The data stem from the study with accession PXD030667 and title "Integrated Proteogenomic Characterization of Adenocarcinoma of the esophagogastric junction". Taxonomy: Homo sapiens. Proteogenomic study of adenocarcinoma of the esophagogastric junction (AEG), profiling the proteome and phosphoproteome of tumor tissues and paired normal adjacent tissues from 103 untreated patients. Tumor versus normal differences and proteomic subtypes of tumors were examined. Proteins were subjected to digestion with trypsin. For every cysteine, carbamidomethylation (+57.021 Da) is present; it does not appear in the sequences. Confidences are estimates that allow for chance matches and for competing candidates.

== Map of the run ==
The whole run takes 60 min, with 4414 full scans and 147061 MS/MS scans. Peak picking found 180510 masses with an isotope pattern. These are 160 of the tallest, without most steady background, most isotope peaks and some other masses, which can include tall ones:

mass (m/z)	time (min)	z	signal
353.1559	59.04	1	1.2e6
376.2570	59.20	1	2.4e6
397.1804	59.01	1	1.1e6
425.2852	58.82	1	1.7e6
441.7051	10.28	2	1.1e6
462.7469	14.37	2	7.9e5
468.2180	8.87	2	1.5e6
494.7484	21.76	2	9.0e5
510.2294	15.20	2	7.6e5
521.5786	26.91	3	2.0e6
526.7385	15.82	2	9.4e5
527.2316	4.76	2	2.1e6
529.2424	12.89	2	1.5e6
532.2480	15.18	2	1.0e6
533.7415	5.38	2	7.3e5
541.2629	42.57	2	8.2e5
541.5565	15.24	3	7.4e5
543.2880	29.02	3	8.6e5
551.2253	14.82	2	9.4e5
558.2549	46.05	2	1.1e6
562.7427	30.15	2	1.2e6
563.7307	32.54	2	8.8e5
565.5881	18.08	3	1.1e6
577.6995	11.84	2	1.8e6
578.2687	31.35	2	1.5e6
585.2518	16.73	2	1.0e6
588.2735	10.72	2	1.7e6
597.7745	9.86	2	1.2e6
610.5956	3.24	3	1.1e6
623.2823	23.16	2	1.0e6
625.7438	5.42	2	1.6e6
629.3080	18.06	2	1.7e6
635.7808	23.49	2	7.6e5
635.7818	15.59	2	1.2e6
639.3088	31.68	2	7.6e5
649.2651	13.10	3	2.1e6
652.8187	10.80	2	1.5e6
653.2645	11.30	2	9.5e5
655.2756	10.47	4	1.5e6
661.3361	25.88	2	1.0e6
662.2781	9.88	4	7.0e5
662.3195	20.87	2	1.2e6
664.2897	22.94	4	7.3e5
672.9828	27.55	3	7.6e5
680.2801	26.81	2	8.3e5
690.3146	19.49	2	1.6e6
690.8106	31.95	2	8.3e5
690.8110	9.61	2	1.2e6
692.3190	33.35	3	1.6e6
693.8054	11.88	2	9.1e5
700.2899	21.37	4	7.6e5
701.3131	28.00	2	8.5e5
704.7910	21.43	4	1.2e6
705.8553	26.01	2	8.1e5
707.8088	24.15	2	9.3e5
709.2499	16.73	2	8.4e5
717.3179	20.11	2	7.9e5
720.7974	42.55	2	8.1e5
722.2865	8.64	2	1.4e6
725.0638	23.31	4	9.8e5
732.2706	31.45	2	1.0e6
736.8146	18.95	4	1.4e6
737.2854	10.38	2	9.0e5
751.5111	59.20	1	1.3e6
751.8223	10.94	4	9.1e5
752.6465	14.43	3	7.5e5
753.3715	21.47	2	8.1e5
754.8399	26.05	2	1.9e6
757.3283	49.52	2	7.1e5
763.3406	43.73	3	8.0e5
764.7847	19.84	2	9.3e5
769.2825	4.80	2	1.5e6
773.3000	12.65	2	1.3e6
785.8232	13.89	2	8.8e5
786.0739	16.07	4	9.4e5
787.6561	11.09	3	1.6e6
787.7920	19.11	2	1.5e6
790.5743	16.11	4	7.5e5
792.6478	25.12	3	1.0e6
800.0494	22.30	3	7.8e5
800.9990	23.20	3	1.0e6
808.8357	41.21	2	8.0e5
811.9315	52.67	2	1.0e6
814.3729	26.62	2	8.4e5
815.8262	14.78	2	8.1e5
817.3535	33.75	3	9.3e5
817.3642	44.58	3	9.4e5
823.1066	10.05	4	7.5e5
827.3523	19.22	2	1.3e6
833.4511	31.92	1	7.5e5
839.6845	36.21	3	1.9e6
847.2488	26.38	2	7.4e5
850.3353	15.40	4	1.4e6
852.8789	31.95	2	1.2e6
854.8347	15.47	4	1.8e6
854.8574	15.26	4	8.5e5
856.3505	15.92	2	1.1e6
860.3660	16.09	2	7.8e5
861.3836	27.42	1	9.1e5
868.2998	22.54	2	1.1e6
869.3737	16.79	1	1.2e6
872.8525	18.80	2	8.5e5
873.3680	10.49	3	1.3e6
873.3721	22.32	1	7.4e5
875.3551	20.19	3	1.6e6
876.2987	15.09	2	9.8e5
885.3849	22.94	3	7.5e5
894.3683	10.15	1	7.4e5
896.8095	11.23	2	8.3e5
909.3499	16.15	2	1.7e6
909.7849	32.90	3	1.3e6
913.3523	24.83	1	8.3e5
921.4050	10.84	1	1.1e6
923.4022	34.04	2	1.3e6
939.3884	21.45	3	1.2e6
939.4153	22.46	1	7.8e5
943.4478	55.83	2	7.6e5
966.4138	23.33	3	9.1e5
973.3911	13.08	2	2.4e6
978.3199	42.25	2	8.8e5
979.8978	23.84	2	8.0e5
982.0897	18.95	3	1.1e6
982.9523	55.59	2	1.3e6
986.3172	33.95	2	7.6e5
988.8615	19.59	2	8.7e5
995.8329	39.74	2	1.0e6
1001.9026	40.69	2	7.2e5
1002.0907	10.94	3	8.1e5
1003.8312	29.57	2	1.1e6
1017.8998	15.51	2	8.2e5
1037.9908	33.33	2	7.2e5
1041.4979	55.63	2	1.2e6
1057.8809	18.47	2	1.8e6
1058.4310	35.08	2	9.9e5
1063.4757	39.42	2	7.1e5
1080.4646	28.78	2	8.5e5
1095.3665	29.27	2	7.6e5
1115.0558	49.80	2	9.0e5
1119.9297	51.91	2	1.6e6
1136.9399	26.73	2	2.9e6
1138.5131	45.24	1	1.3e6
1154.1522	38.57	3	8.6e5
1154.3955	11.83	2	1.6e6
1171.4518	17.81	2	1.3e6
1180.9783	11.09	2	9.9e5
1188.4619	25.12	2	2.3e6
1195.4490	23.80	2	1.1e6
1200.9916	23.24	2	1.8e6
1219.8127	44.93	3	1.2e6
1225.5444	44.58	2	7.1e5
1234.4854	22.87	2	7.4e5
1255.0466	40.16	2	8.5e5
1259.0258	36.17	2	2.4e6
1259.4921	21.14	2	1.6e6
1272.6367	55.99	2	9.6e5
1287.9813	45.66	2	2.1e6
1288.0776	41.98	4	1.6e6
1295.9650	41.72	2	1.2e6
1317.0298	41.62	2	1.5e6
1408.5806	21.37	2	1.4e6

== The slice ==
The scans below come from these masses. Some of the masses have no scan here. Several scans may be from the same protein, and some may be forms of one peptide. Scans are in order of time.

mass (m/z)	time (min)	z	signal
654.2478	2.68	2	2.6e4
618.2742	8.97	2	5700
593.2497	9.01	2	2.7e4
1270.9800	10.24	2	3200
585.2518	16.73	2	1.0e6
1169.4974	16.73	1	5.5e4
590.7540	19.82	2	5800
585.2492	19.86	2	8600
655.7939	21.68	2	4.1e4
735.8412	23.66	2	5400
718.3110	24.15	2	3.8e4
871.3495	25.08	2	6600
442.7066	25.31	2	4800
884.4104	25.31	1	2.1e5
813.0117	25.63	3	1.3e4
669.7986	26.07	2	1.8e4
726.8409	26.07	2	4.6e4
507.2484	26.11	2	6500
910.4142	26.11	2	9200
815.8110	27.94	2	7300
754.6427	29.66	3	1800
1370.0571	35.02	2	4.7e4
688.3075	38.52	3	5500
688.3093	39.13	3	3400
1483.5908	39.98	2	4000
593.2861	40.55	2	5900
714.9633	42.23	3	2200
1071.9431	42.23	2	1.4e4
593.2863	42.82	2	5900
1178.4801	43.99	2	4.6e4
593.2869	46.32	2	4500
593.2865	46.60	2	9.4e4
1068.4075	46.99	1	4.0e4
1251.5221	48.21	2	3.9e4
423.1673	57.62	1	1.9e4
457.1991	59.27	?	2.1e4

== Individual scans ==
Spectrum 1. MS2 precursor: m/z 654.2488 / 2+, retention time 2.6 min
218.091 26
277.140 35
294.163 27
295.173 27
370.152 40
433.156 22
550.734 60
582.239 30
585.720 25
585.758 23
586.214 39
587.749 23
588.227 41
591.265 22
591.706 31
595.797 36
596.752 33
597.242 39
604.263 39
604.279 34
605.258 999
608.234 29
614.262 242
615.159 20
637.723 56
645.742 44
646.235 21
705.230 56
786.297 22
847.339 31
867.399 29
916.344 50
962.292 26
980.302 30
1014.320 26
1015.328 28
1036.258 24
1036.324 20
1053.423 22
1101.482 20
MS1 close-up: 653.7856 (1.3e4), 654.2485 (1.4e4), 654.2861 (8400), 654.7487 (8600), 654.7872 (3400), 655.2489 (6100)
Fragment annotation: 605.258 parent-H3PO4^2, 705.230 b5, 916.344 y9-H3PO4, 645.742 parent-NH3^2, 277.140 b2-NH3, 847.339 y8, 1015.328 y9 isotope, 294.163 b2, 962.292 b8-NH3, 1014.320 y9, 585.720 y10^2, 1036.324 b9
Assignment: HRS(+79.97)EDCGGGPR
Confidence: 0.99
Other candidates: n/a
From: Transcription factor 20 (TCF20, Q9UGU0)

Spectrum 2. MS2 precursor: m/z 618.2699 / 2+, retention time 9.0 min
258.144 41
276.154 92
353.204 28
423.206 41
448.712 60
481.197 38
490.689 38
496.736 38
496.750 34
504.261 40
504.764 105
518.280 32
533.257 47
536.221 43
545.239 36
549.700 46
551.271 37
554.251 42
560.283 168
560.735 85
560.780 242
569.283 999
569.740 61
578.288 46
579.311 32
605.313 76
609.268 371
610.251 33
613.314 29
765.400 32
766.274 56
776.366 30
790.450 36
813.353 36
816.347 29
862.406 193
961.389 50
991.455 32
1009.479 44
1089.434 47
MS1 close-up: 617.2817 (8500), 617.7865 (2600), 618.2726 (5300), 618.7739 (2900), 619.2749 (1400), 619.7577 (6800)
Fragment annotation: 569.283 parent-H3PO4^2, 609.268 parent-H2O^2, 862.406 b8-H3PO4, 504.764 y9-H3PO4^2, 276.154 y2, 605.313 b5-H3PO4, 533.257 y5, 1089.434 b9, 536.221 b9-H2O^2, 423.206 b3, 258.144 y2-H2O, 813.353 y7, 545.239 y9-NH3^2, 518.280 b4-H2O, 991.455 b9-H3PO4
Assignment: EHRLS(+79.97)AADEK
Confidence: 0.99
Other candidates: n/a
From: Transport and Golgi organization protein 1 homolog (MIA3, Q5JRA6)

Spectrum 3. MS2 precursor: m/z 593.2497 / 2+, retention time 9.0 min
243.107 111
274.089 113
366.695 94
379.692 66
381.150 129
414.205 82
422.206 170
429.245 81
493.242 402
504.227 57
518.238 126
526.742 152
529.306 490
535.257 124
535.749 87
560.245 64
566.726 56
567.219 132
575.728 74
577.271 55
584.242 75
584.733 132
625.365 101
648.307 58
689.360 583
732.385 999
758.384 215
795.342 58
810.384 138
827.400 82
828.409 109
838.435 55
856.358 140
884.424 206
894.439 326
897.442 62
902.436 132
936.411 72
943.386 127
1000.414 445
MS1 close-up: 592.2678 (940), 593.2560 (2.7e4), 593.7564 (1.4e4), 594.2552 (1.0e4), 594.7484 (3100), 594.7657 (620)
Fragment annotation: 689.360 y6, 1000.414 y9, 493.242 y4, 758.384 y7-H3PO4, 422.206 y3, 856.358 y7, 902.436 y9-H3PO4, 584.733 parent-NH3^2, 943.386 y8, 243.107 b3, 625.365 y6-CH4SO, 429.245 y4-CH4SO, 584.242 parent-H2O^2, 936.411 y9-CH4SO, 379.692 y7-H3PO4^2
Assignment: GQGSS(+79.97)PVAM(+15.99)QK
Confidence: 0.99
Other candidates: n/a
From: Vinculin (VCL, P18206)

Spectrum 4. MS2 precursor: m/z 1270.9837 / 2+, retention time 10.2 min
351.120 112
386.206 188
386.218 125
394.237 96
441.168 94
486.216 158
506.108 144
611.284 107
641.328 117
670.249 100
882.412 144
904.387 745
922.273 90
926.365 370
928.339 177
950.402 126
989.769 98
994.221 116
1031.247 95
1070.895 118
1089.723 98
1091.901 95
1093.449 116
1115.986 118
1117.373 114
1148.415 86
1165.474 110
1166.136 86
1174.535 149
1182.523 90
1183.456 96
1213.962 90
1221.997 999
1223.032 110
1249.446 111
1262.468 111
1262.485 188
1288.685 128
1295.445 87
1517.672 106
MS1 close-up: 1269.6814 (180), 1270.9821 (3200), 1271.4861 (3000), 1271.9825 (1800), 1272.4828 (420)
Fragment annotation: 1221.997 parent-H3PO4^2, 386.206 y3-NH3, 928.339 b9, 1174.535 y9, 1262.468 parent-NH3^2
Assignment: S(+79.97)ASNGSKTDT(+79.97)EEEEEQQQQQK
Confidence: 0.25
Other candidates: SAS(+79.97)NGSKTDT(+79.97)EEEEEQQQQQK (0.15); SASNGS(+79.97)KTDT(+79.97)EEEEEQQQQQK (0.10); none of these (0.50)
These differ only in where the modification sits.
From: Transcription factor 20 (TCF20, Q9UGU0), if the peptide is right

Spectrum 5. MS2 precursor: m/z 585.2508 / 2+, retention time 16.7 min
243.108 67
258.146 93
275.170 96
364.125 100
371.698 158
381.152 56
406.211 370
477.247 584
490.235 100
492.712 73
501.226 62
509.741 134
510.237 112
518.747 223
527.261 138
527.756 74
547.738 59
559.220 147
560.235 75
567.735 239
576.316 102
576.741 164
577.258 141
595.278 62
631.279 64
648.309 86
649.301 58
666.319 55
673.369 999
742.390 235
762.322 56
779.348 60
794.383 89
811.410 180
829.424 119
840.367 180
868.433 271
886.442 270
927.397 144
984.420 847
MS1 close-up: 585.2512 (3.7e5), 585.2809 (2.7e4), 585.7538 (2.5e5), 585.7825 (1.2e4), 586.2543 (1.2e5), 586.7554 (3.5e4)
Against scan 3, this peptide measures about 16.00 Da lighter. Recurring here: that scan's b3. Shifted by that mass: scan 3's y3 to 406.211, y4 to 477.247, y6 to 673.369, y7 to 840.367, y8 to 927.397.
Fragment annotation: 673.369 y6, 984.420 y9, 477.247 y4, 406.211 y3, 886.442 y9-H3PO4, 742.390 y7-H3PO4, 840.367 y7, 576.741 parent-NH3^2, 371.698 y7-H3PO4^2, 927.397 y8, 527.261 int(PVAMQ), 829.424 y8-H3PO4, 576.316 y5, 364.125 int(S(+79.97)PV), 275.170 y2, 258.146 y2-NH3, 492.712 y9^2, 243.108 b3, 595.278 b7-H3PO4, 547.738 y10-H2O^2, 666.319 b8-H3PO4
Assignment: GQGSS(+79.97)PVAMQK
Confidence: 0.99
Other candidates: n/a
From: Vinculin (VCL, P18206)

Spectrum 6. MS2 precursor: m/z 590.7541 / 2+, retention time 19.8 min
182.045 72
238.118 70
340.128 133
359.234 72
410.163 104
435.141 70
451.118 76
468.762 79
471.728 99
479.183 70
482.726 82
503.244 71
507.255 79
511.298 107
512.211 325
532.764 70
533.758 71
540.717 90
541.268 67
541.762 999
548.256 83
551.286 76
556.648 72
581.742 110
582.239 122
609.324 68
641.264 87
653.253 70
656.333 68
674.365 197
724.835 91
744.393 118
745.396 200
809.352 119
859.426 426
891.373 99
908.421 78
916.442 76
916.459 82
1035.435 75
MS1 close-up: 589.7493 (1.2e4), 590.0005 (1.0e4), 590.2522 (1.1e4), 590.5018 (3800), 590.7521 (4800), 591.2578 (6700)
Fragment annotation: 541.762 parent-H3PO4^2, 859.426 y8, 582.239 parent-NH3^2, 744.393 y7, 581.742 parent-H2O^2, 410.163 b5-H3PO4, 507.255 y10^2, 908.421 b10-H3PO4, 916.442 y9, 359.234 y3, 656.333 y6-NH3
Assignment: S(+79.97)PGDAGEQAIR
Confidence: 0.99
Other candidates: n/a
From: Vinculin (VCL, P18206)

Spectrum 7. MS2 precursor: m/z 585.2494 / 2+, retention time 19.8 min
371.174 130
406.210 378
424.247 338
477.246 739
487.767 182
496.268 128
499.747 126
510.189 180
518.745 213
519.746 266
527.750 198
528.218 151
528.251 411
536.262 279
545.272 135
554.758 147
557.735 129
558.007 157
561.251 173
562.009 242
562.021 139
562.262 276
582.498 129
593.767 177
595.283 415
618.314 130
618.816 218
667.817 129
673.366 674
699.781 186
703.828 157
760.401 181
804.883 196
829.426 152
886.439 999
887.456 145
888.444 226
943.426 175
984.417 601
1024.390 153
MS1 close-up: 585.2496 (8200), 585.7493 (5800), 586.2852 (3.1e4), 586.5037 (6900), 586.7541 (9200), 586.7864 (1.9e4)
The same precursor as scan 5, but 3 min later. A modification may sit on another residue here, which would move the fragments between the two sites. Shared peaks include scan 5's y3, y4, y6 and y9.
Fragment annotation: 886.439 y9-H3PO4, 477.246 y4, 673.366 y6, 984.417 y9, 595.283 b7-H3PO4, 406.210 y3, 536.262 parent-H3PO4^2, 760.401 y7, 829.426 y8-H3PO4
Assignment: GQGS(+79.97)SPVAMQK
Confidence: 0.85
Other candidates: GQGSS(+79.97)PVAMQK (0.10)
These differ only in where the modification sits.
From: Vinculin (VCL, P18206)

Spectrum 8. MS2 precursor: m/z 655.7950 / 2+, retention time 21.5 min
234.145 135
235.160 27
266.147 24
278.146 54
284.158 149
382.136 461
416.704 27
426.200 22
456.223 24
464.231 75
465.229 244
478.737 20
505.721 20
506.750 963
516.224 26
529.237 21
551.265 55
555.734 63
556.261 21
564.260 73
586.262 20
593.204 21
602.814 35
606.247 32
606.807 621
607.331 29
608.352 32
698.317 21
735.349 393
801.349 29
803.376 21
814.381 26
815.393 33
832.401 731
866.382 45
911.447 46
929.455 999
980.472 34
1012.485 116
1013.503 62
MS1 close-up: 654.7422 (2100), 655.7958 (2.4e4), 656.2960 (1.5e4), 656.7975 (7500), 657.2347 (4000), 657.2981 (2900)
Fragment annotation: 929.455 y9, 506.750 y10-H3PO4^2, 832.401 y8, 606.807 parent-H3PO4^2, 382.136 b3, 735.349 y7, 465.229 y9^2, 284.158 b3-H3PO4, 234.145 y2, 1012.485 y10-H3PO4, 464.231 y4, 555.734 y10^2, 551.265 y5, 911.447 y9-H2O, 416.704 y8^2, 456.223 y9-H2O^2
Assignment: SLT(+79.97)PPPSSTESK
Confidence: 0.99
Other candidates: n/a
From: Transcription factor 20 (TCF20, Q9UGU0)

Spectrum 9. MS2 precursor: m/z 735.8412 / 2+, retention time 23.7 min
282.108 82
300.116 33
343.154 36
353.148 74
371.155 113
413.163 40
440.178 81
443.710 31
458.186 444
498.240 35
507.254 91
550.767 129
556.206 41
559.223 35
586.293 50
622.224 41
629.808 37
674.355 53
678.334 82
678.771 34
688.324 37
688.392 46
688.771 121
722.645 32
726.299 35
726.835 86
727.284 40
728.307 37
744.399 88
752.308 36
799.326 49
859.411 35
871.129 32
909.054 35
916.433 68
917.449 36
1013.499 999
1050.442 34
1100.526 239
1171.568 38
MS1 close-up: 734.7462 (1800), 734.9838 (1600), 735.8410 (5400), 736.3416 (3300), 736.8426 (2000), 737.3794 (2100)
Relative to scan 6, this peptide measures about 290.17 Da heavier. Shared peaks include scan 6's y7, y8, y9 and y10^2.
Fragment annotation: 1013.499 y10, 458.186 b5, 1100.526 y11, 550.767 y11^2, 371.155 b4, 507.254 y10^2, 744.399 y7, 726.835 parent-H2O^2, 282.108 b3-H2O, 678.334 y14^2, 440.178 b5-H2O, 353.148 b4-H2O, 916.433 y9, 586.293 y12^2, 727.284 b8, 1171.568 y12, 629.808 y13^2, 859.411 y8, 498.240 y10-H2O^2, 300.116 b3
Assignment: DPSASPGDAGEQAIR
Confidence: 0.99
Other candidates: n/a
From: Vinculin (VCL, P18206)

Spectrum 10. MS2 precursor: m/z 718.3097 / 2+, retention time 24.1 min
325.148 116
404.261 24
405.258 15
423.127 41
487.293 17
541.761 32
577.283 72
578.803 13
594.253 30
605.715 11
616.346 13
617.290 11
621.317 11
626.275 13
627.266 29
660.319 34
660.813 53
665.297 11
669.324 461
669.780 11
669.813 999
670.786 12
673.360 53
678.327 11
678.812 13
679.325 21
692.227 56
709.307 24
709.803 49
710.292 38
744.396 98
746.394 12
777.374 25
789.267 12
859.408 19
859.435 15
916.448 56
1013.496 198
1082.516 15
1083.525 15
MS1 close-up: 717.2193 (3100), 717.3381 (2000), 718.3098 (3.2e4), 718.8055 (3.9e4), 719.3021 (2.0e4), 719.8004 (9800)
Relative to scan 6, this peptide measures about 255.11 Da heavier. The peaks in common include scan 6's y7, y8 and y9.
Fragment annotation: 669.324 parent-H3PO4^2, 1013.496 y10, 325.148 b4-H3PO4, 744.396 y7, 577.283 y12-H3PO4^2, 692.227 b7, 916.448 y9, 673.360 y6, 709.803 parent-NH3^2, 423.127 b4, 541.761 y11-H3PO4^2, 594.253 b7-H3PO4, 709.307 parent-H2O^2, 487.293 y4, 1083.525 y11-H3PO4 isotope, 859.435 y8, 1082.516 y11-H3PO4, 616.346 y5, 626.275 y12^2, 665.297 b8-H3PO4, 669.780 y13^2
Assignment: PSAS(+79.97)PGDAGEQAIR
Confidence: 0.99
Other candidates: n/a
From: Vinculin (VCL, P18206)

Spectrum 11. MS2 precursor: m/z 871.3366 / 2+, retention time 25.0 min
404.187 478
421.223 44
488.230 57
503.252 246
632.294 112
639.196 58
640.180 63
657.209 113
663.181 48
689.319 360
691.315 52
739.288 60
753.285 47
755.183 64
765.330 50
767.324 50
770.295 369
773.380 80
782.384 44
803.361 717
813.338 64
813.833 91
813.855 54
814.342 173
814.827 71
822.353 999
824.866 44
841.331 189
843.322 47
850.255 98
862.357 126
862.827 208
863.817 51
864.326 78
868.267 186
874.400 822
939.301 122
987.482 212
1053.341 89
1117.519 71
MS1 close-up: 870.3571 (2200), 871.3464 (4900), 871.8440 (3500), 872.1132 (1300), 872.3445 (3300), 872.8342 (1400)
Fragment annotation: 822.353 parent-H3PO4^2, 874.400 y9, 803.361 y8, 404.187 y4, 770.295 b8-H3PO4, 689.319 y7, 503.252 y5, 987.482 y10, 862.827 parent-NH3^2, 841.331 b9-H3PO4, 868.267 b8, 939.301 b9, 657.209 b7-H3PO4, 632.294 y6, 850.255 b8-H2O, 1053.341 b10, 755.183 b7, 765.330 y15-H3PO4^2
Assignment: GGNDS(+79.97)DELANGEVGGDR
Confidence: 0.99
Other candidates: n/a
From: Transport and Golgi organization protein 1 homolog (MIA3, Q5JRA6)

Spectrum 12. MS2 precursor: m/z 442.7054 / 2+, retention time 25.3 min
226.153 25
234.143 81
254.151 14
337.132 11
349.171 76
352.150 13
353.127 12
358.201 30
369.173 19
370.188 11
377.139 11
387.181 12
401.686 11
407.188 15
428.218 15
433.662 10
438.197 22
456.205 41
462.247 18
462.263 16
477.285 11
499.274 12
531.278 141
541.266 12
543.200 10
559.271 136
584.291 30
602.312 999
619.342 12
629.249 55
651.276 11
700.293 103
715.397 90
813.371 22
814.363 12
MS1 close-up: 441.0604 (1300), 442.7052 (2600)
Fragment annotation: 602.312 y6-H3PO4, 531.278 y5-H3PO4, 700.293 y6, 715.397 y7-H3PO4, 234.143 y2, 349.171 y3, 629.249 y5, 358.201 y7-H3PO4^2, 813.371 y7, 462.263 y4, 407.188 y7^2, 651.276 b6
Assignment: ALAS(+79.97)IDSK
Confidence: 0.99
Other candidates: n/a
From: Vinculin (VCL, P18206)

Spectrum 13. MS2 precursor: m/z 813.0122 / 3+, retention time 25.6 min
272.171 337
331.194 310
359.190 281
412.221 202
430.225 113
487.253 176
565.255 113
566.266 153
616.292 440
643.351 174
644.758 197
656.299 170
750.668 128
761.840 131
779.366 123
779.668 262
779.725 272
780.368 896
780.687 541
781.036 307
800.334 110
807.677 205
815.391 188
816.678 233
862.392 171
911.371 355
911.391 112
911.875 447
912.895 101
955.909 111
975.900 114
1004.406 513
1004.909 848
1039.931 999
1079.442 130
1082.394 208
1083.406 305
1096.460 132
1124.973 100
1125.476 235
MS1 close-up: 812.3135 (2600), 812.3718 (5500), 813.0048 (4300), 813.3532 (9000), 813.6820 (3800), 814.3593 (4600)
Fragment annotation: 1039.931 y18^2, 780.368 parent-H3PO4^3, 1004.909 y17^2 isotope, 1004.406 y17^2, 911.875 y15^2 isotope, 616.292 b7, 911.371 y15^2, 331.194 a4, 359.190 b4, 1125.476 y20^2 isotope, 412.221 b5-H2O, 487.253 b6, 862.392 y15-H3PO4^2, 656.299 y11-H3PO4^2, 1096.460 y19^2, 975.900 y16^2, 430.225 b5, 565.255 y9^2, 1124.973 y20^2
Assignment: TSGLAGEPEGELS(+79.97)KEDHENTEK
Confidence: 0.80
Other candidates: TSGLAGEPEGELSKEDHENT(+79.97)EK (0.05)
These differ only in where the modification sits.
From: Transport and Golgi organization protein 1 homolog (MIA3, Q5JRA6)

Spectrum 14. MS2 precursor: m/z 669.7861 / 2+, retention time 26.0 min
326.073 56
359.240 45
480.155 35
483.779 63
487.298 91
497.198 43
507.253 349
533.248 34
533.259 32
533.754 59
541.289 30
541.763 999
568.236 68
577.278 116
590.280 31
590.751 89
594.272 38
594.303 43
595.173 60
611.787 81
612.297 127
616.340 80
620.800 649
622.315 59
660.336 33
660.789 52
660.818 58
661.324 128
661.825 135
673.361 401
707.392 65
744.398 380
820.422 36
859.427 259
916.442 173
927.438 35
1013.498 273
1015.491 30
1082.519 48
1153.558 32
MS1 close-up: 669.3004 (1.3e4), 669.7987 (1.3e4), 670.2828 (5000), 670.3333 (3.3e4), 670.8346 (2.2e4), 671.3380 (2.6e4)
Relative to scan 10, this peptide measures about 97.05 Da lighter. Recurring here: that scan's y4, y5, y6, y7, y8, y9 and y10. Moved by the same mass: scan 10's b4 to 326.073 (b3 here), b7 to 595.173 (b6 here).
Fragment annotation: 541.763 y11-H3PO4^2, 620.800 parent-H3PO4^2, 673.361 y6, 744.398 y7, 507.253 y10^2, 1013.498 y10, 859.427 y8, 916.442 y9, 577.278 y12-H3PO4^2, 487.298 y4, 590.751 y11^2, 616.340 y5, 568.236 b7-H3PO4, 595.173 b6, 326.073 b3, 660.789 parent-H2O^2, 1082.519 y11-H3PO4, 359.240 y3, 497.198 b6-H3PO4, 1153.558 y12-H3PO4
Assignment: SAS(+79.97)PGDAGEQAIR
Confidence: 0.99
Other candidates: n/a
From: Vinculin (VCL, P18206)

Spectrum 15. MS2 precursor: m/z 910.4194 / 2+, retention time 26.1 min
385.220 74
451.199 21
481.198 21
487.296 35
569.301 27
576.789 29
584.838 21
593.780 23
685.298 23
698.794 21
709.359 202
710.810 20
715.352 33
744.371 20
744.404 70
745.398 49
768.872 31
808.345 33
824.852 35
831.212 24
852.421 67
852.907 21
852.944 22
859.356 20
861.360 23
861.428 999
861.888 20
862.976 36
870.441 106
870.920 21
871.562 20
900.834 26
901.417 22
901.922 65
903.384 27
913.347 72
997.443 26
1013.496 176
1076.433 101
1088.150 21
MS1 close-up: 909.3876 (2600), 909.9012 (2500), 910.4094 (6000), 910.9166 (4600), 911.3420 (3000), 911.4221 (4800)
Relative to scan 10, this peptide measures about 384.22 Da heavier. The peaks in common include that scan's y4 and y10. Shifted by that mass: scan 10's b7 to 1076.433 (b10 here).
Fragment annotation: 861.428 parent-H3PO4^2, 709.359 b7-H3PO4, 1013.496 y10, 1076.433 b10, 385.220 b3, 487.296 y4, 569.301 b5, 901.417 parent-H2O^2
Assignment: LRDPSAS(+79.97)PGDAGEQAIR
Confidence: 0.85
Other candidates: none of these (0.15)
From: Vinculin (VCL, P18206)

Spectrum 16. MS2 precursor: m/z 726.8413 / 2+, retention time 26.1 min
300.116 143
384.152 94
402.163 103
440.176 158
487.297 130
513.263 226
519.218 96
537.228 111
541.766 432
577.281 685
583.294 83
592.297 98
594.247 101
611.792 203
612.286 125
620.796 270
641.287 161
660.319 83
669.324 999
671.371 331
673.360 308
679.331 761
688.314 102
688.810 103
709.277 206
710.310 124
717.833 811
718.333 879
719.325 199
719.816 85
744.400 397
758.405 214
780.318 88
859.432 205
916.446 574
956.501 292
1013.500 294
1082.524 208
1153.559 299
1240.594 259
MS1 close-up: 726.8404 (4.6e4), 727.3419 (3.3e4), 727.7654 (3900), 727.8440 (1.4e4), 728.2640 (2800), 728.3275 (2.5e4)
Compared with scan 9, the neutral mass is about 18.00 Da lighter. Shared peaks include scan 9's b3, y7, y9 and y10. Moved by the same mass, divided by the ion's charge: that scan's b5 to 440.176, b8 to 709.277, y11 to 1082.524, y11^2 to 541.766, y12 to 1153.559.
Fragment annotation: 669.324 y14^2, 718.333 parent-NH3^2, 717.833 parent-H2O^2, 577.281 y12^2, 916.446 y9, 541.766 y11^2, 744.400 y7, 673.360 y6, 1153.559 y12, 1013.500 y10, 620.796 y13^2, 1240.594 y13, 1082.524 y11, 709.277 b8, 859.432 y8, 611.792 y13-H2O^2, 440.176 b5, 300.116 b3, 487.297 y4, 612.286 y13-NH3^2, 537.228 b6, 594.247 b7, 519.218 b6-H2O, 780.318 b9, 660.319 y14-H2O^2
Assignment: DPSAS(-18.01)PGDAGEQAIR
Confidence: 0.90
Other candidates: n/a
From: Vinculin (VCL, P18206)

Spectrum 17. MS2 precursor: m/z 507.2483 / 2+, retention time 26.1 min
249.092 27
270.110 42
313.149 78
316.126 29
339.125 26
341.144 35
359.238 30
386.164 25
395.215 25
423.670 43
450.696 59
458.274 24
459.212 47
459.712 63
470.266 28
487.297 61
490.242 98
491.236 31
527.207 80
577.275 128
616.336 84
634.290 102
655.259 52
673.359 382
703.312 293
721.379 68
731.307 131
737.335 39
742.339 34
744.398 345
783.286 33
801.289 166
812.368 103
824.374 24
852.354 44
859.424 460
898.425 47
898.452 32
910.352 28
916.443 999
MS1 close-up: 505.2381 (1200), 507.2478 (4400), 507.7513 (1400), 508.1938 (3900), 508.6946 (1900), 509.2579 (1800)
Against scan 9, this peptide measures about 457.19 Da lighter. The peaks in common include scan 9's y7, y8 and y9.
Fragment annotation: 916.443 y9, 859.424 y8, 673.359 y6, 744.398 y7, 616.336 y5, 527.207 b6, 313.149 a4, 487.297 y4, 655.259 b7, 898.425 y9-H2O, 270.110 b3, 341.144 b4, 359.238 y3, 470.266 y4-NH3, 386.164 int(AGEQ)
Assignment: PGDAGEQAIR
Confidence: 0.99
Other candidates: n/a
From: Vinculin (VCL, P18206)

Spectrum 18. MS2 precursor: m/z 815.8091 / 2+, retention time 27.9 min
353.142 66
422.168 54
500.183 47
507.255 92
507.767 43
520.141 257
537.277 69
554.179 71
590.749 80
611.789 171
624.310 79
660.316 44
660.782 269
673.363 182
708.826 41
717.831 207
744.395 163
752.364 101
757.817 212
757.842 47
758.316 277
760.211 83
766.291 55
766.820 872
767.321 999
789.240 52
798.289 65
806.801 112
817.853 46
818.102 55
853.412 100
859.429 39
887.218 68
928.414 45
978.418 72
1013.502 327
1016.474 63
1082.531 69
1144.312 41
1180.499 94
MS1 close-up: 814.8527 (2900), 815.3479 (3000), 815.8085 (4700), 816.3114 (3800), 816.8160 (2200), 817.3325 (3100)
Compared with scan 9, this peptide measures about 159.94 Da heavier. The peaks in common include that scan's y7, y8, y10 and y10^2. Moved by the same mass: scan 9's b8 to 887.218.
Fragment annotation: 767.321 parent-H3PO4^2 isotope, 766.820 parent-H3PO4^2, 1013.502 y10, 660.782 y13-H3PO4^2, 520.141 b5-H3PO4, 673.363 y6, 744.395 y7, 806.801 parent-H2O^2, 1180.499 y11, 507.255 y10^2, 590.749 y11^2, 1082.531 y11-H3PO4, 887.218 b8, 353.142 b4-H3PO4, 789.240 b8-H3PO4, 1144.312 b11, 859.429 y8
Assignment: DPS(+79.97)AS(+79.97)PGDAGEQAIR
Confidence: 0.99
Other candidates: n/a
From: Vinculin (VCL, P18206)

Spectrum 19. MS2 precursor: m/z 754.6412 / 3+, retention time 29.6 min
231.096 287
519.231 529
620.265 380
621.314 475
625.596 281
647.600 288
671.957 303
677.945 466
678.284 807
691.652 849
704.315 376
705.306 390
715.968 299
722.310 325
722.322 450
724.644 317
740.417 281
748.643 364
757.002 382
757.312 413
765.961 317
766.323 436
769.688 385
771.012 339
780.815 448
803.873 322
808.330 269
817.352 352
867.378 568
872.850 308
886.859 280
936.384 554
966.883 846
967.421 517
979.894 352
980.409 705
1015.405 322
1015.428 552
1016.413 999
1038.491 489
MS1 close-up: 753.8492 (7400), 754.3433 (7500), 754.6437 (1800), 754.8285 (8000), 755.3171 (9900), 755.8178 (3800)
Fragment annotation: 1016.413 y16^2, 966.883 y15^2, 678.284 y16^3 isotope, 867.378 y7, 519.231 y4, 967.421 y16-H3PO4^2, 677.945 y16^3, 620.265 y10^2, 704.315 y6, 748.643 parent-H2O^3, 231.096 b2, 886.859 y14^2, 808.330 b13^2
Assignment: TEVCS(+79.97)PLRDQEYGQPCSR
Confidence: 0.90
Other candidates: n/a
From: PR domain-containing protein 11 (PRDM11, Q9NQV5)

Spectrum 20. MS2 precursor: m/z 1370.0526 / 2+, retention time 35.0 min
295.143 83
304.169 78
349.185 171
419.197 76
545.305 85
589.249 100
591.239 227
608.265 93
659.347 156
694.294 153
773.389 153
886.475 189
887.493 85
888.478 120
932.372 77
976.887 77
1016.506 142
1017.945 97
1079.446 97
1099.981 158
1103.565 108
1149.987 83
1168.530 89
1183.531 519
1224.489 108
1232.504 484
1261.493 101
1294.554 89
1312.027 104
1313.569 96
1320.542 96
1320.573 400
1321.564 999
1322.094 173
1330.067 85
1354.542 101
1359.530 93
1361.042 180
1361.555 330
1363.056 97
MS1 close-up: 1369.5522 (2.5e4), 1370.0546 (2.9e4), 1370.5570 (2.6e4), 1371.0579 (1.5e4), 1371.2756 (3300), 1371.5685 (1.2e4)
Fragment annotation: -
Assignment: unknown

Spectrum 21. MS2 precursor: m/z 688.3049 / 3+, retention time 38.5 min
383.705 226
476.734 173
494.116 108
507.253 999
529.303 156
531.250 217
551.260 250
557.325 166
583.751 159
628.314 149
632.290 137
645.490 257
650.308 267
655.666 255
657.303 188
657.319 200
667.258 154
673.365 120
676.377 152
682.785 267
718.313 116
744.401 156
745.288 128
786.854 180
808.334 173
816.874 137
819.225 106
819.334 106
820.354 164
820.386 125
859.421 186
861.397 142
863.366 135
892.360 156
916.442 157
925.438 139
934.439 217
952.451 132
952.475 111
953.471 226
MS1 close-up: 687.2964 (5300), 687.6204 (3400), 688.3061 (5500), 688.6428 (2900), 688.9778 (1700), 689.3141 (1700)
Compared with scan 18, this peptide measures about 432.29 Da heavier. Shared peaks include scan 18's y6, y7, y8 and y10^2.
Fragment annotation: 507.253 y10^2, 655.666 parent-H3PO4^3, 859.421 y8, 476.734 b9-H3PO4^2, 916.442 y9, 744.401 y7, 628.314 b5, 673.365 y6, 718.313 y14^2, 952.475 b9-H3PO4
Assignment: GWLRDPSAS(+79.97)PGDAGEQAIR
Confidence: 0.50
Other candidates: GWLRDPS(+79.97)ASPGDAGEQAIR (0.40)
These differ only in where the modification sits.
From: Vinculin (VCL, P18206)

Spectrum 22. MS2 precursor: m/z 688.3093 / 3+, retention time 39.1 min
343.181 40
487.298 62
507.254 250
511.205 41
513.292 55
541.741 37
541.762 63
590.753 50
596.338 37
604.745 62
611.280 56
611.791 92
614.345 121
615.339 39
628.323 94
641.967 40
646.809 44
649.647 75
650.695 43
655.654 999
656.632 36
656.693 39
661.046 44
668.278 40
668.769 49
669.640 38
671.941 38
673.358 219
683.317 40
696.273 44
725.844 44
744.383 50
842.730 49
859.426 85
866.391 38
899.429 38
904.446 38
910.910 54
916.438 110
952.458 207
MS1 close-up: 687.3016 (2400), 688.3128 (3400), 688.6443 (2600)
Against scan 18, the neutral mass is about 432.30 Da heavier. The peaks in common include that scan's y6, y8, y10^2 and y11^2.
Fragment annotation: 655.654 parent-H3PO4^3, 507.254 y10^2, 673.358 y6, 952.458 b9-H3PO4, 628.323 b5, 859.426 y8, 541.762 y11-H3PO4^2, 487.298 y4, 611.280 b12-H3PO4^2, 513.292 b4, 590.753 y11^2, 646.809 b13-H3PO4^2, 899.429 y9-NH3
Assignment: GWLRDPSAS(+79.97)PGDAGEQAIR
Confidence: 0.95
Other candidates: n/a
From: Vinculin (VCL, P18206)

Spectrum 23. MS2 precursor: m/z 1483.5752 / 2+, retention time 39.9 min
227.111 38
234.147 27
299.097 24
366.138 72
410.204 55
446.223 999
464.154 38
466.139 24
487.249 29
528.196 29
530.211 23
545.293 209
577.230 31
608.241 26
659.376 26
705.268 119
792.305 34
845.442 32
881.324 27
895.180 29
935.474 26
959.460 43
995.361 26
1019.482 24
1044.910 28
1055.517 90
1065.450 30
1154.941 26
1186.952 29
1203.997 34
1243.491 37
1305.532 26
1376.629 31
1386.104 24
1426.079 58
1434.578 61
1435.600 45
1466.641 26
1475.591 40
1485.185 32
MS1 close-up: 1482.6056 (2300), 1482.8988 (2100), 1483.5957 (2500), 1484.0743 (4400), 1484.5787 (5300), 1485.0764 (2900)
Fragment annotation: 446.223 y4, 545.293 y5, 705.268 b6, 1434.578 parent-H3PO4^2, 1426.079 y25^2, 959.460 y9, 1243.491 y22-H2O^2, 792.305 b7, 1186.952 y21-H2O^2, 234.147 y2, 995.361 b17-H2O^2
Assignment: DTMDLESS(+79.97)SSEEEKEDDDDALVPDSK
Confidence: 0.30
Other candidates: DTMDLESSS(+79.97)SEEEKEDDDDALVPDSK (0.30); DTMDLESSSS(+79.97)EEEKEDDDDALVPDSK (0.25); none of these (0.15)
These differ only in where the modification sits.
From: Transport and Golgi organization protein 1 homolog (MIA3, Q5JRA6)

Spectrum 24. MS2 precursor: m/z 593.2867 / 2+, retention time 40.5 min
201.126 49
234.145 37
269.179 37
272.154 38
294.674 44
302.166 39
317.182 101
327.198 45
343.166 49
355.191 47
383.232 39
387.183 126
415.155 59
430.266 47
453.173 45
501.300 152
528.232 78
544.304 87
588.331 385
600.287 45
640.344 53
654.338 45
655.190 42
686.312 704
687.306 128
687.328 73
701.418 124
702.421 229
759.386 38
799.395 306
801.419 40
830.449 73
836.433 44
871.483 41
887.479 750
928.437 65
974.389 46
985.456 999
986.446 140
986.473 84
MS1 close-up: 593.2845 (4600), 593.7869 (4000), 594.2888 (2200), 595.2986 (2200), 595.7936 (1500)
Fragment annotation: 985.456 y9, 887.479 y9-H3PO4, 686.312 y6, 588.331 y6-H3PO4, 799.395 y7, 501.300 y5-H3PO4, 387.183 b4, 701.418 y7-H3PO4, 317.182 y3-H3PO4, 544.304 parent-H3PO4^2, 830.449 y8-H3PO4, 928.437 y8, 415.155 y3, 201.126 b2, 430.266 y4-H3PO4, 453.173 int(SALT(+79.97)), 294.674 y6-H3PO4^2, 234.145 y2
Assignment: SLGEISALT(+79.97)SK
Confidence: 0.70
Other candidates: SLGEISALTS(+79.97)K (0.30)
These differ only in where the modification sits.
From: Vinculin (VCL, P18206)

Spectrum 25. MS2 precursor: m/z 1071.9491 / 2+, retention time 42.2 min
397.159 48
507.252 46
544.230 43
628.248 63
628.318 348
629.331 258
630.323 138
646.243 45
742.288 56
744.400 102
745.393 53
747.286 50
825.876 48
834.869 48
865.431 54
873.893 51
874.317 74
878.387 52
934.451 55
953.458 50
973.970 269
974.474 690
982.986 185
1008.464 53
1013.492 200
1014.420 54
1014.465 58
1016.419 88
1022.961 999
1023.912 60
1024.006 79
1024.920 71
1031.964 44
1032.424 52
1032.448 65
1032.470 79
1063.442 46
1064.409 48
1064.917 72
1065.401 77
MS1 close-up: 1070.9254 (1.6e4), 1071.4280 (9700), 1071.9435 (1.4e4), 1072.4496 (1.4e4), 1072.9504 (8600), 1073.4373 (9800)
Against scan 18, the neutral mass is about 512.28 Da heavier. Recurring here: scan 18's y7, y10 and y10^2.
Fragment annotation: 1022.961 parent-H3PO4^2, 628.318 b5, 1013.492 y10, 744.400 y7, 865.431 b8-H3PO4, 1032.424 b9-H3PO4, 1063.442 parent-NH3^2, 507.252 y10^2
Assignment: GWLRDPS(+79.97)AS(+79.97)PGDAGEQAIR
Confidence: 0.60
Other candidates: none of these (0.40)
From: Vinculin (VCL, P18206), if the peptide is right

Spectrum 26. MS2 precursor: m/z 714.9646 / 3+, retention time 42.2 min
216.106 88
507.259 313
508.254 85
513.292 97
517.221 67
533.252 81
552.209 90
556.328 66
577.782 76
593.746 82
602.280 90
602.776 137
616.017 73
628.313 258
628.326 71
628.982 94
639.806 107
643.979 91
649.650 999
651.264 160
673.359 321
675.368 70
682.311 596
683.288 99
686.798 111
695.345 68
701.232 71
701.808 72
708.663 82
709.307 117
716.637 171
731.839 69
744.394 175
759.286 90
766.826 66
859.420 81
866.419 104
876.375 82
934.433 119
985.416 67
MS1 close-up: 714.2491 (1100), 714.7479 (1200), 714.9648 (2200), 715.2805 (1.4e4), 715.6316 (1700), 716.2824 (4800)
Compared with scan 22, this peptide measures about 79.97 Da heavier. Shared peaks include scan 22's b4, b5, y6, y8 and y10^2.
Fragment annotation: 682.311 parent-H3PO4^3, 673.359 y6, 507.259 y10^2, 744.394 y7, 651.264 b12-H3PO4^2, 709.307 parent-NH3^3, 686.798 b13-H3PO4^2, 513.292 b4, 593.746 b11-H3PO4^2, 859.420 y8, 628.326 b5, 766.826 y15-H3PO4^2
Assignment: GWLRDPS(+79.97)AS(+79.97)PGDAGEQAIR
Confidence: 0.90
Other candidates: n/a
From: Vinculin (VCL, P18206)

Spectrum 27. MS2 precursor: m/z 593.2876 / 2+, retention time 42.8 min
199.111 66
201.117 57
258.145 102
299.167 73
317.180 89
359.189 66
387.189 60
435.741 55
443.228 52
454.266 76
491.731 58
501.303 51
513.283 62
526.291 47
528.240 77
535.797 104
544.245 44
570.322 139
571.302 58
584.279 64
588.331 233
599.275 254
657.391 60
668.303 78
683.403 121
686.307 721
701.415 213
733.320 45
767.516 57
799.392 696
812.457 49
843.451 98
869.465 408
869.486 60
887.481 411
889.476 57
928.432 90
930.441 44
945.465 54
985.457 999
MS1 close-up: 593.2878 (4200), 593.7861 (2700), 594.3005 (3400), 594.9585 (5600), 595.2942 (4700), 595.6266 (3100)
Fragment annotation: 985.457 y9, 686.307 y6, 799.392 y7, 887.481 y9-H3PO4, 599.275 y5, 588.331 y6-H3PO4, 701.415 y7-H3PO4, 258.145 b3, 928.432 y8, 317.180 y3-H3PO4, 668.303 y6-H2O, 528.240 y4, 359.189 a4, 584.279 parent-H2O^2, 387.189 b4, 501.303 y5-H3PO4
Assignment: SLGEISALTS(+79.97)K
Confidence: 0.75
Other candidates: SLGEISALT(+79.97)SK (0.20)
These differ only in where the modification sits.
From: Vinculin (VCL, P18206)

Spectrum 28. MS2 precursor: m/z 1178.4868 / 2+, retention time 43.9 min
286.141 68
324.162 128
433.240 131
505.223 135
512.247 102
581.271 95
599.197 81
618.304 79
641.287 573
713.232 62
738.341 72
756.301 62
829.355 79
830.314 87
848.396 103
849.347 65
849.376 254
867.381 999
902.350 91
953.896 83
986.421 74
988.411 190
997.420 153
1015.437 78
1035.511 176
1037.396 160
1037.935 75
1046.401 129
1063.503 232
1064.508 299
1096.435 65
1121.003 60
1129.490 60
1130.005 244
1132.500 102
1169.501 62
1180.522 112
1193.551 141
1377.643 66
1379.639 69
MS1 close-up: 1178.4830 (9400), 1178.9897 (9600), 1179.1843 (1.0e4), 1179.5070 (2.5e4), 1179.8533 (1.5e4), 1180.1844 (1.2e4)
Fragment annotation: 867.381 b7, 641.287 b5, 1064.508 b9 isotope, 849.376 b7-H2O, 1063.503 b9, 1035.511 a9, 1037.396 b18-H2O^2, 997.420 b18-H3PO4^2, 1046.401 b18^2, 512.247 b4, 953.896 b17-H3PO4^2, 738.341 b6, 1129.490 parent-H3PO4^2
Assignment: EREPEPEPVEANS(+79.97)EESDSVF
Confidence: 0.45
Other candidates: EREPEPEPVEANSEES(+79.97)DSVF (0.40); EREPEPEPVEANSEESDS(+79.97)VF (0.10)
These differ only in where the modification sits.
From: Transport and Golgi organization protein 1 homolog (MIA3, Q5JRA6)

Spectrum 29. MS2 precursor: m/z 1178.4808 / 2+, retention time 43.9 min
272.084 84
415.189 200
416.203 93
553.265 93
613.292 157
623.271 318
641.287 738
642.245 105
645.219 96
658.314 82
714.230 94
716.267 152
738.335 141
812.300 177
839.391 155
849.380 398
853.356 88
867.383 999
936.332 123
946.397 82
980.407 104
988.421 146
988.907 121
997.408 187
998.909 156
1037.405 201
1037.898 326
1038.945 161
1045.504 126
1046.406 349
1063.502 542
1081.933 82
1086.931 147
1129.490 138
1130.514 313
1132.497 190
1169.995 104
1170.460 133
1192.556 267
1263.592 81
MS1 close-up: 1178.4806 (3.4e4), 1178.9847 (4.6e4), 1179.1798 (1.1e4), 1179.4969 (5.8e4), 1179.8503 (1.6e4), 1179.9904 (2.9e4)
Fragment annotation: 867.383 b7, 641.287 b5, 1063.502 b9, 849.380 b7-H2O, 1046.406 b18^2, 1037.898 b18-NH3^2, 623.271 b5-H2O, 1192.556 b10, 1037.405 b18-H2O^2, 415.189 b3, 997.408 b18-H3PO4^2, 613.292 a5, 839.391 a7, 1086.931 b19-H2O^2, 738.335 b6, 1129.490 parent-H3PO4^2, 1045.504 b9-H2O, 1263.592 b11
Assignment: EREPEPEPVEANS(+79.97)EESDSVF
Confidence: 0.45
Other candidates: EREPEPEPVEANSEES(+79.97)DSVF (0.25); EREPEPEPVEANSEESDS(+79.97)VF (0.15)
These differ only in where the modification sits.
From: Transport and Golgi organization protein 1 homolog (MIA3, Q5JRA6)

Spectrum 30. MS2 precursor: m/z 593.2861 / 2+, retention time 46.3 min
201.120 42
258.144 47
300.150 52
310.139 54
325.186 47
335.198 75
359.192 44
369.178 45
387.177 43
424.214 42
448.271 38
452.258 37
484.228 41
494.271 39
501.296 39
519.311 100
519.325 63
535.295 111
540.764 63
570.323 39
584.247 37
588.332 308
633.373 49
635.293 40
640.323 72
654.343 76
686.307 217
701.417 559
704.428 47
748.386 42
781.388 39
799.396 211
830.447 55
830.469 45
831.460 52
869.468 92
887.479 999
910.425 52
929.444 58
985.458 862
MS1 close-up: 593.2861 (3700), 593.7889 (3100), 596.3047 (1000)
Fragment annotation: 887.479 y9-H3PO4, 985.458 y9, 701.417 y7-H3PO4, 588.332 y6-H3PO4, 686.307 y6, 799.396 y7, 519.311 y5, 335.198 y3, 640.323 b7-H3PO4, 540.764 y10-H2O^2, 910.425 y8-H2O, 258.144 b3, 830.469 y8-H3PO4, 369.178 b4-H2O, 201.120 b2, 484.228 y9-H2O^2, 781.388 y7-H2O, 501.296 y5-H2O, 448.271 y4
Assignment: SLGEIS(+79.97)ALTSK
Confidence: 0.98
Other candidates: n/a
From: Vinculin (VCL, P18206)

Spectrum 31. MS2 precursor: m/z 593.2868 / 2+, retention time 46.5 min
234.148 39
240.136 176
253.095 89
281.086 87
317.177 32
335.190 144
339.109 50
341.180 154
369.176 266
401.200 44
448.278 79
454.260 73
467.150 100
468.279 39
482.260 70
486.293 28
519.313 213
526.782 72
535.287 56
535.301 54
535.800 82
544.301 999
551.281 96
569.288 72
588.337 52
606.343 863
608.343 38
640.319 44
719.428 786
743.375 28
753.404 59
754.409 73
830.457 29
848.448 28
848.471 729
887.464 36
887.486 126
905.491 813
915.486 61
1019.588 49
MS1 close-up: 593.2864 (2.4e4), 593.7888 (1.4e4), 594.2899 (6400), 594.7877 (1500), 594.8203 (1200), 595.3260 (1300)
The same precursor as scan 30 and at about the same time. A modification may sit on another residue here, which would move the fragments between the two sites. The peaks in common include that scan's y3, y4 and y5.
Fragment annotation: 544.301 parent-H3PO4^2, 606.343 y6, 905.491 y9, 719.428 y7, 848.471 y8, 369.176 b4-H3PO4, 519.313 y5, 240.136 b3-H3PO4, 335.190 y3, 887.486 y9-H2O, 467.150 b4, 253.095 a2, 281.086 b2, 448.278 y4, 569.288 b6-H3PO4, 482.260 b5-H3PO4, 753.404 b8-H3PO4, 588.337 y6-H2O, 640.319 b7-H3PO4, 401.200 int(EISA), 234.148 y2, 317.177 y3-H2O, 830.457 y8-H2O
Assignment: S(+79.97)LGEISALTSK
Confidence: 0.99
Other candidates: n/a
From: Vinculin (VCL, P18206)

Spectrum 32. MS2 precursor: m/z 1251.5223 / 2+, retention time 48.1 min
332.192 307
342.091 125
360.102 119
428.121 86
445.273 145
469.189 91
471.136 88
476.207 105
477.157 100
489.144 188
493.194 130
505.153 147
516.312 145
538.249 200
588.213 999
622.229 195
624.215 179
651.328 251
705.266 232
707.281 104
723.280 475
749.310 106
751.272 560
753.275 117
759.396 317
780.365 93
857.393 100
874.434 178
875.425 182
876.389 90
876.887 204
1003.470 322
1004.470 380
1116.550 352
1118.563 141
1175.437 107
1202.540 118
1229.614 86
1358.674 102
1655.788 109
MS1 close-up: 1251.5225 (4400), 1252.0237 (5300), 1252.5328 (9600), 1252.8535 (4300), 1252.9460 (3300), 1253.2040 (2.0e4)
Fragment annotation: 588.213 b5, 751.272 b6, 723.280 a6, 1004.470 y9 isotope, 1116.550 y10, 1003.470 y9, 759.396 y7, 332.192 y3, 489.144 int(EEDD), 874.434 y8, 445.273 y4, 516.312 y5, 342.091 int(EDD-H2O), 360.102 int(EDD), 1202.540 parent-H3PO4^2, 1175.437 b10-H3PO4, 749.310 int(PS(+79.97)EELL), 1358.674 y12, 857.393 y8-NH3, 876.389 y15^2, 428.121 int(YPS(+79.97))
Assignment: VEEDDYPS(+79.97)EELLEDENAINAK
Confidence: 0.99
Other candidates: n/a
From: Transport and Golgi organization protein 1 homolog (MIA3, Q5JRA6)

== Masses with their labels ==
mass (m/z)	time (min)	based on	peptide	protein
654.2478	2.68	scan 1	HRS(+79.97)EDCGGGPR	TCF20
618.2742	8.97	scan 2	EHRLS(+79.97)AADEK	MIA3
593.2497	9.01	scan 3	GQGSS(+79.97)PVAM(+15.99)QK	VCL
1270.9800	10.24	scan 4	S(+79.97)ASNGSKTDT(+79.97)EEEEEQQQQQK (only a guess)	TCF20, if the peptide is right
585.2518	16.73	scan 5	GQGSS(+79.97)PVAMQK	VCL
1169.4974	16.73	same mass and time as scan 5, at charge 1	GQGSS(+79.97)PVAMQK	VCL
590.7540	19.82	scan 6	S(+79.97)PGDAGEQAIR	VCL
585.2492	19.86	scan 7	GQGS(+79.97)SPVAMQK (site uncertain)	VCL
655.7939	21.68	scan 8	SLT(+79.97)PPPSSTESK	TCF20
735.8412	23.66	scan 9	DPSASPGDAGEQAIR	VCL
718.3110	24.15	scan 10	PSAS(+79.97)PGDAGEQAIR	VCL
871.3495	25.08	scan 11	GGNDS(+79.97)DELANGEVGGDR	MIA3
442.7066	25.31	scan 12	ALAS(+79.97)IDSK	VCL
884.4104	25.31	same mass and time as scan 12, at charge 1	ALAS(+79.97)IDSK	VCL
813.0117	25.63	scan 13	TSGLAGEPEGELS(+79.97)KEDHENTEK (site uncertain)	MIA3
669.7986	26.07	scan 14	SAS(+79.97)PGDAGEQAIR	VCL
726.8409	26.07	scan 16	DPSAS(-18.01)PGDAGEQAIR	VCL
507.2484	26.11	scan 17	PGDAGEQAIR	VCL
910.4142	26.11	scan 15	LRDPSAS(+79.97)PGDAGEQAIR	VCL
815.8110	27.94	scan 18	DPS(+79.97)AS(+79.97)PGDAGEQAIR	VCL
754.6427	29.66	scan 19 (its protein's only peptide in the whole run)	TEVCS(+79.97)PLRDQEYGQPCSR	PRDM11 (rests on one peptide)
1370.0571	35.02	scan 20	unlabelled	-
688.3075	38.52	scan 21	GWLRDPSAS(+79.97)PGDAGEQAIR (site uncertain)	VCL
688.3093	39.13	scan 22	GWLRDPSAS(+79.97)PGDAGEQAIR	VCL
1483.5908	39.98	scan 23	DTMDLESS(+79.97)SSEEEKEDDDDALVPDSK (site uncertain)	MIA3
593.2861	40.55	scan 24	SLGEISALT(+79.97)SK (site uncertain)	VCL
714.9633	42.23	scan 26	GWLRDPS(+79.97)AS(+79.97)PGDAGEQAIR	VCL
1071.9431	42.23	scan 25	GWLRDPS(+79.97)AS(+79.97)PGDAGEQAIR (uncertain)	VCL, if the peptide is right
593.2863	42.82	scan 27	SLGEISALTS(+79.97)K (site uncertain)	VCL
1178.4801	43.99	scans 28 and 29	EREPEPEPVEANS(+79.97)EESDSVF (site uncertain)	MIA3
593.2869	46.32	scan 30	SLGEIS(+79.97)ALTSK	VCL
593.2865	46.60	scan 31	S(+79.97)LGEISALTSK	VCL
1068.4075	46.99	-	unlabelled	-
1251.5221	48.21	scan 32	VEEDDYPS(+79.97)EELLEDENAINAK	MIA3
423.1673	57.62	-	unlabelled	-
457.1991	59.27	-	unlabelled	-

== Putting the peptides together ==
- Scans 1 and 8: 2 peptides of Transcription factor 20 (TCF20, Q9UGU0). These scans cover residues 1669-1680 and 1790-1800 of its 1960 residues. Scan 4 may belong here too.
- Scans 2, 11, 13, 23, 28, 29 and 32: 6 peptides of Transport and Golgi organization protein 1 homolog (MIA3, Q5JRA6). These scans cover residues 174-193, 399-424, 720-740, 864-885, 1427-1443 and 1549-1558 of its 1907 residues.
- Scans 3, 5, 6, 7, 9, 10, 12, 14, 15, 16, 17, 18, 21, 22, 24, 26, 27, 30 and 31: 10 peptides of Vinculin (VCL, P18206). These scans cover residues 269-276, 282-300, 342-352 and 434-444 of its 1134 residues. Scan 25 may belong here too.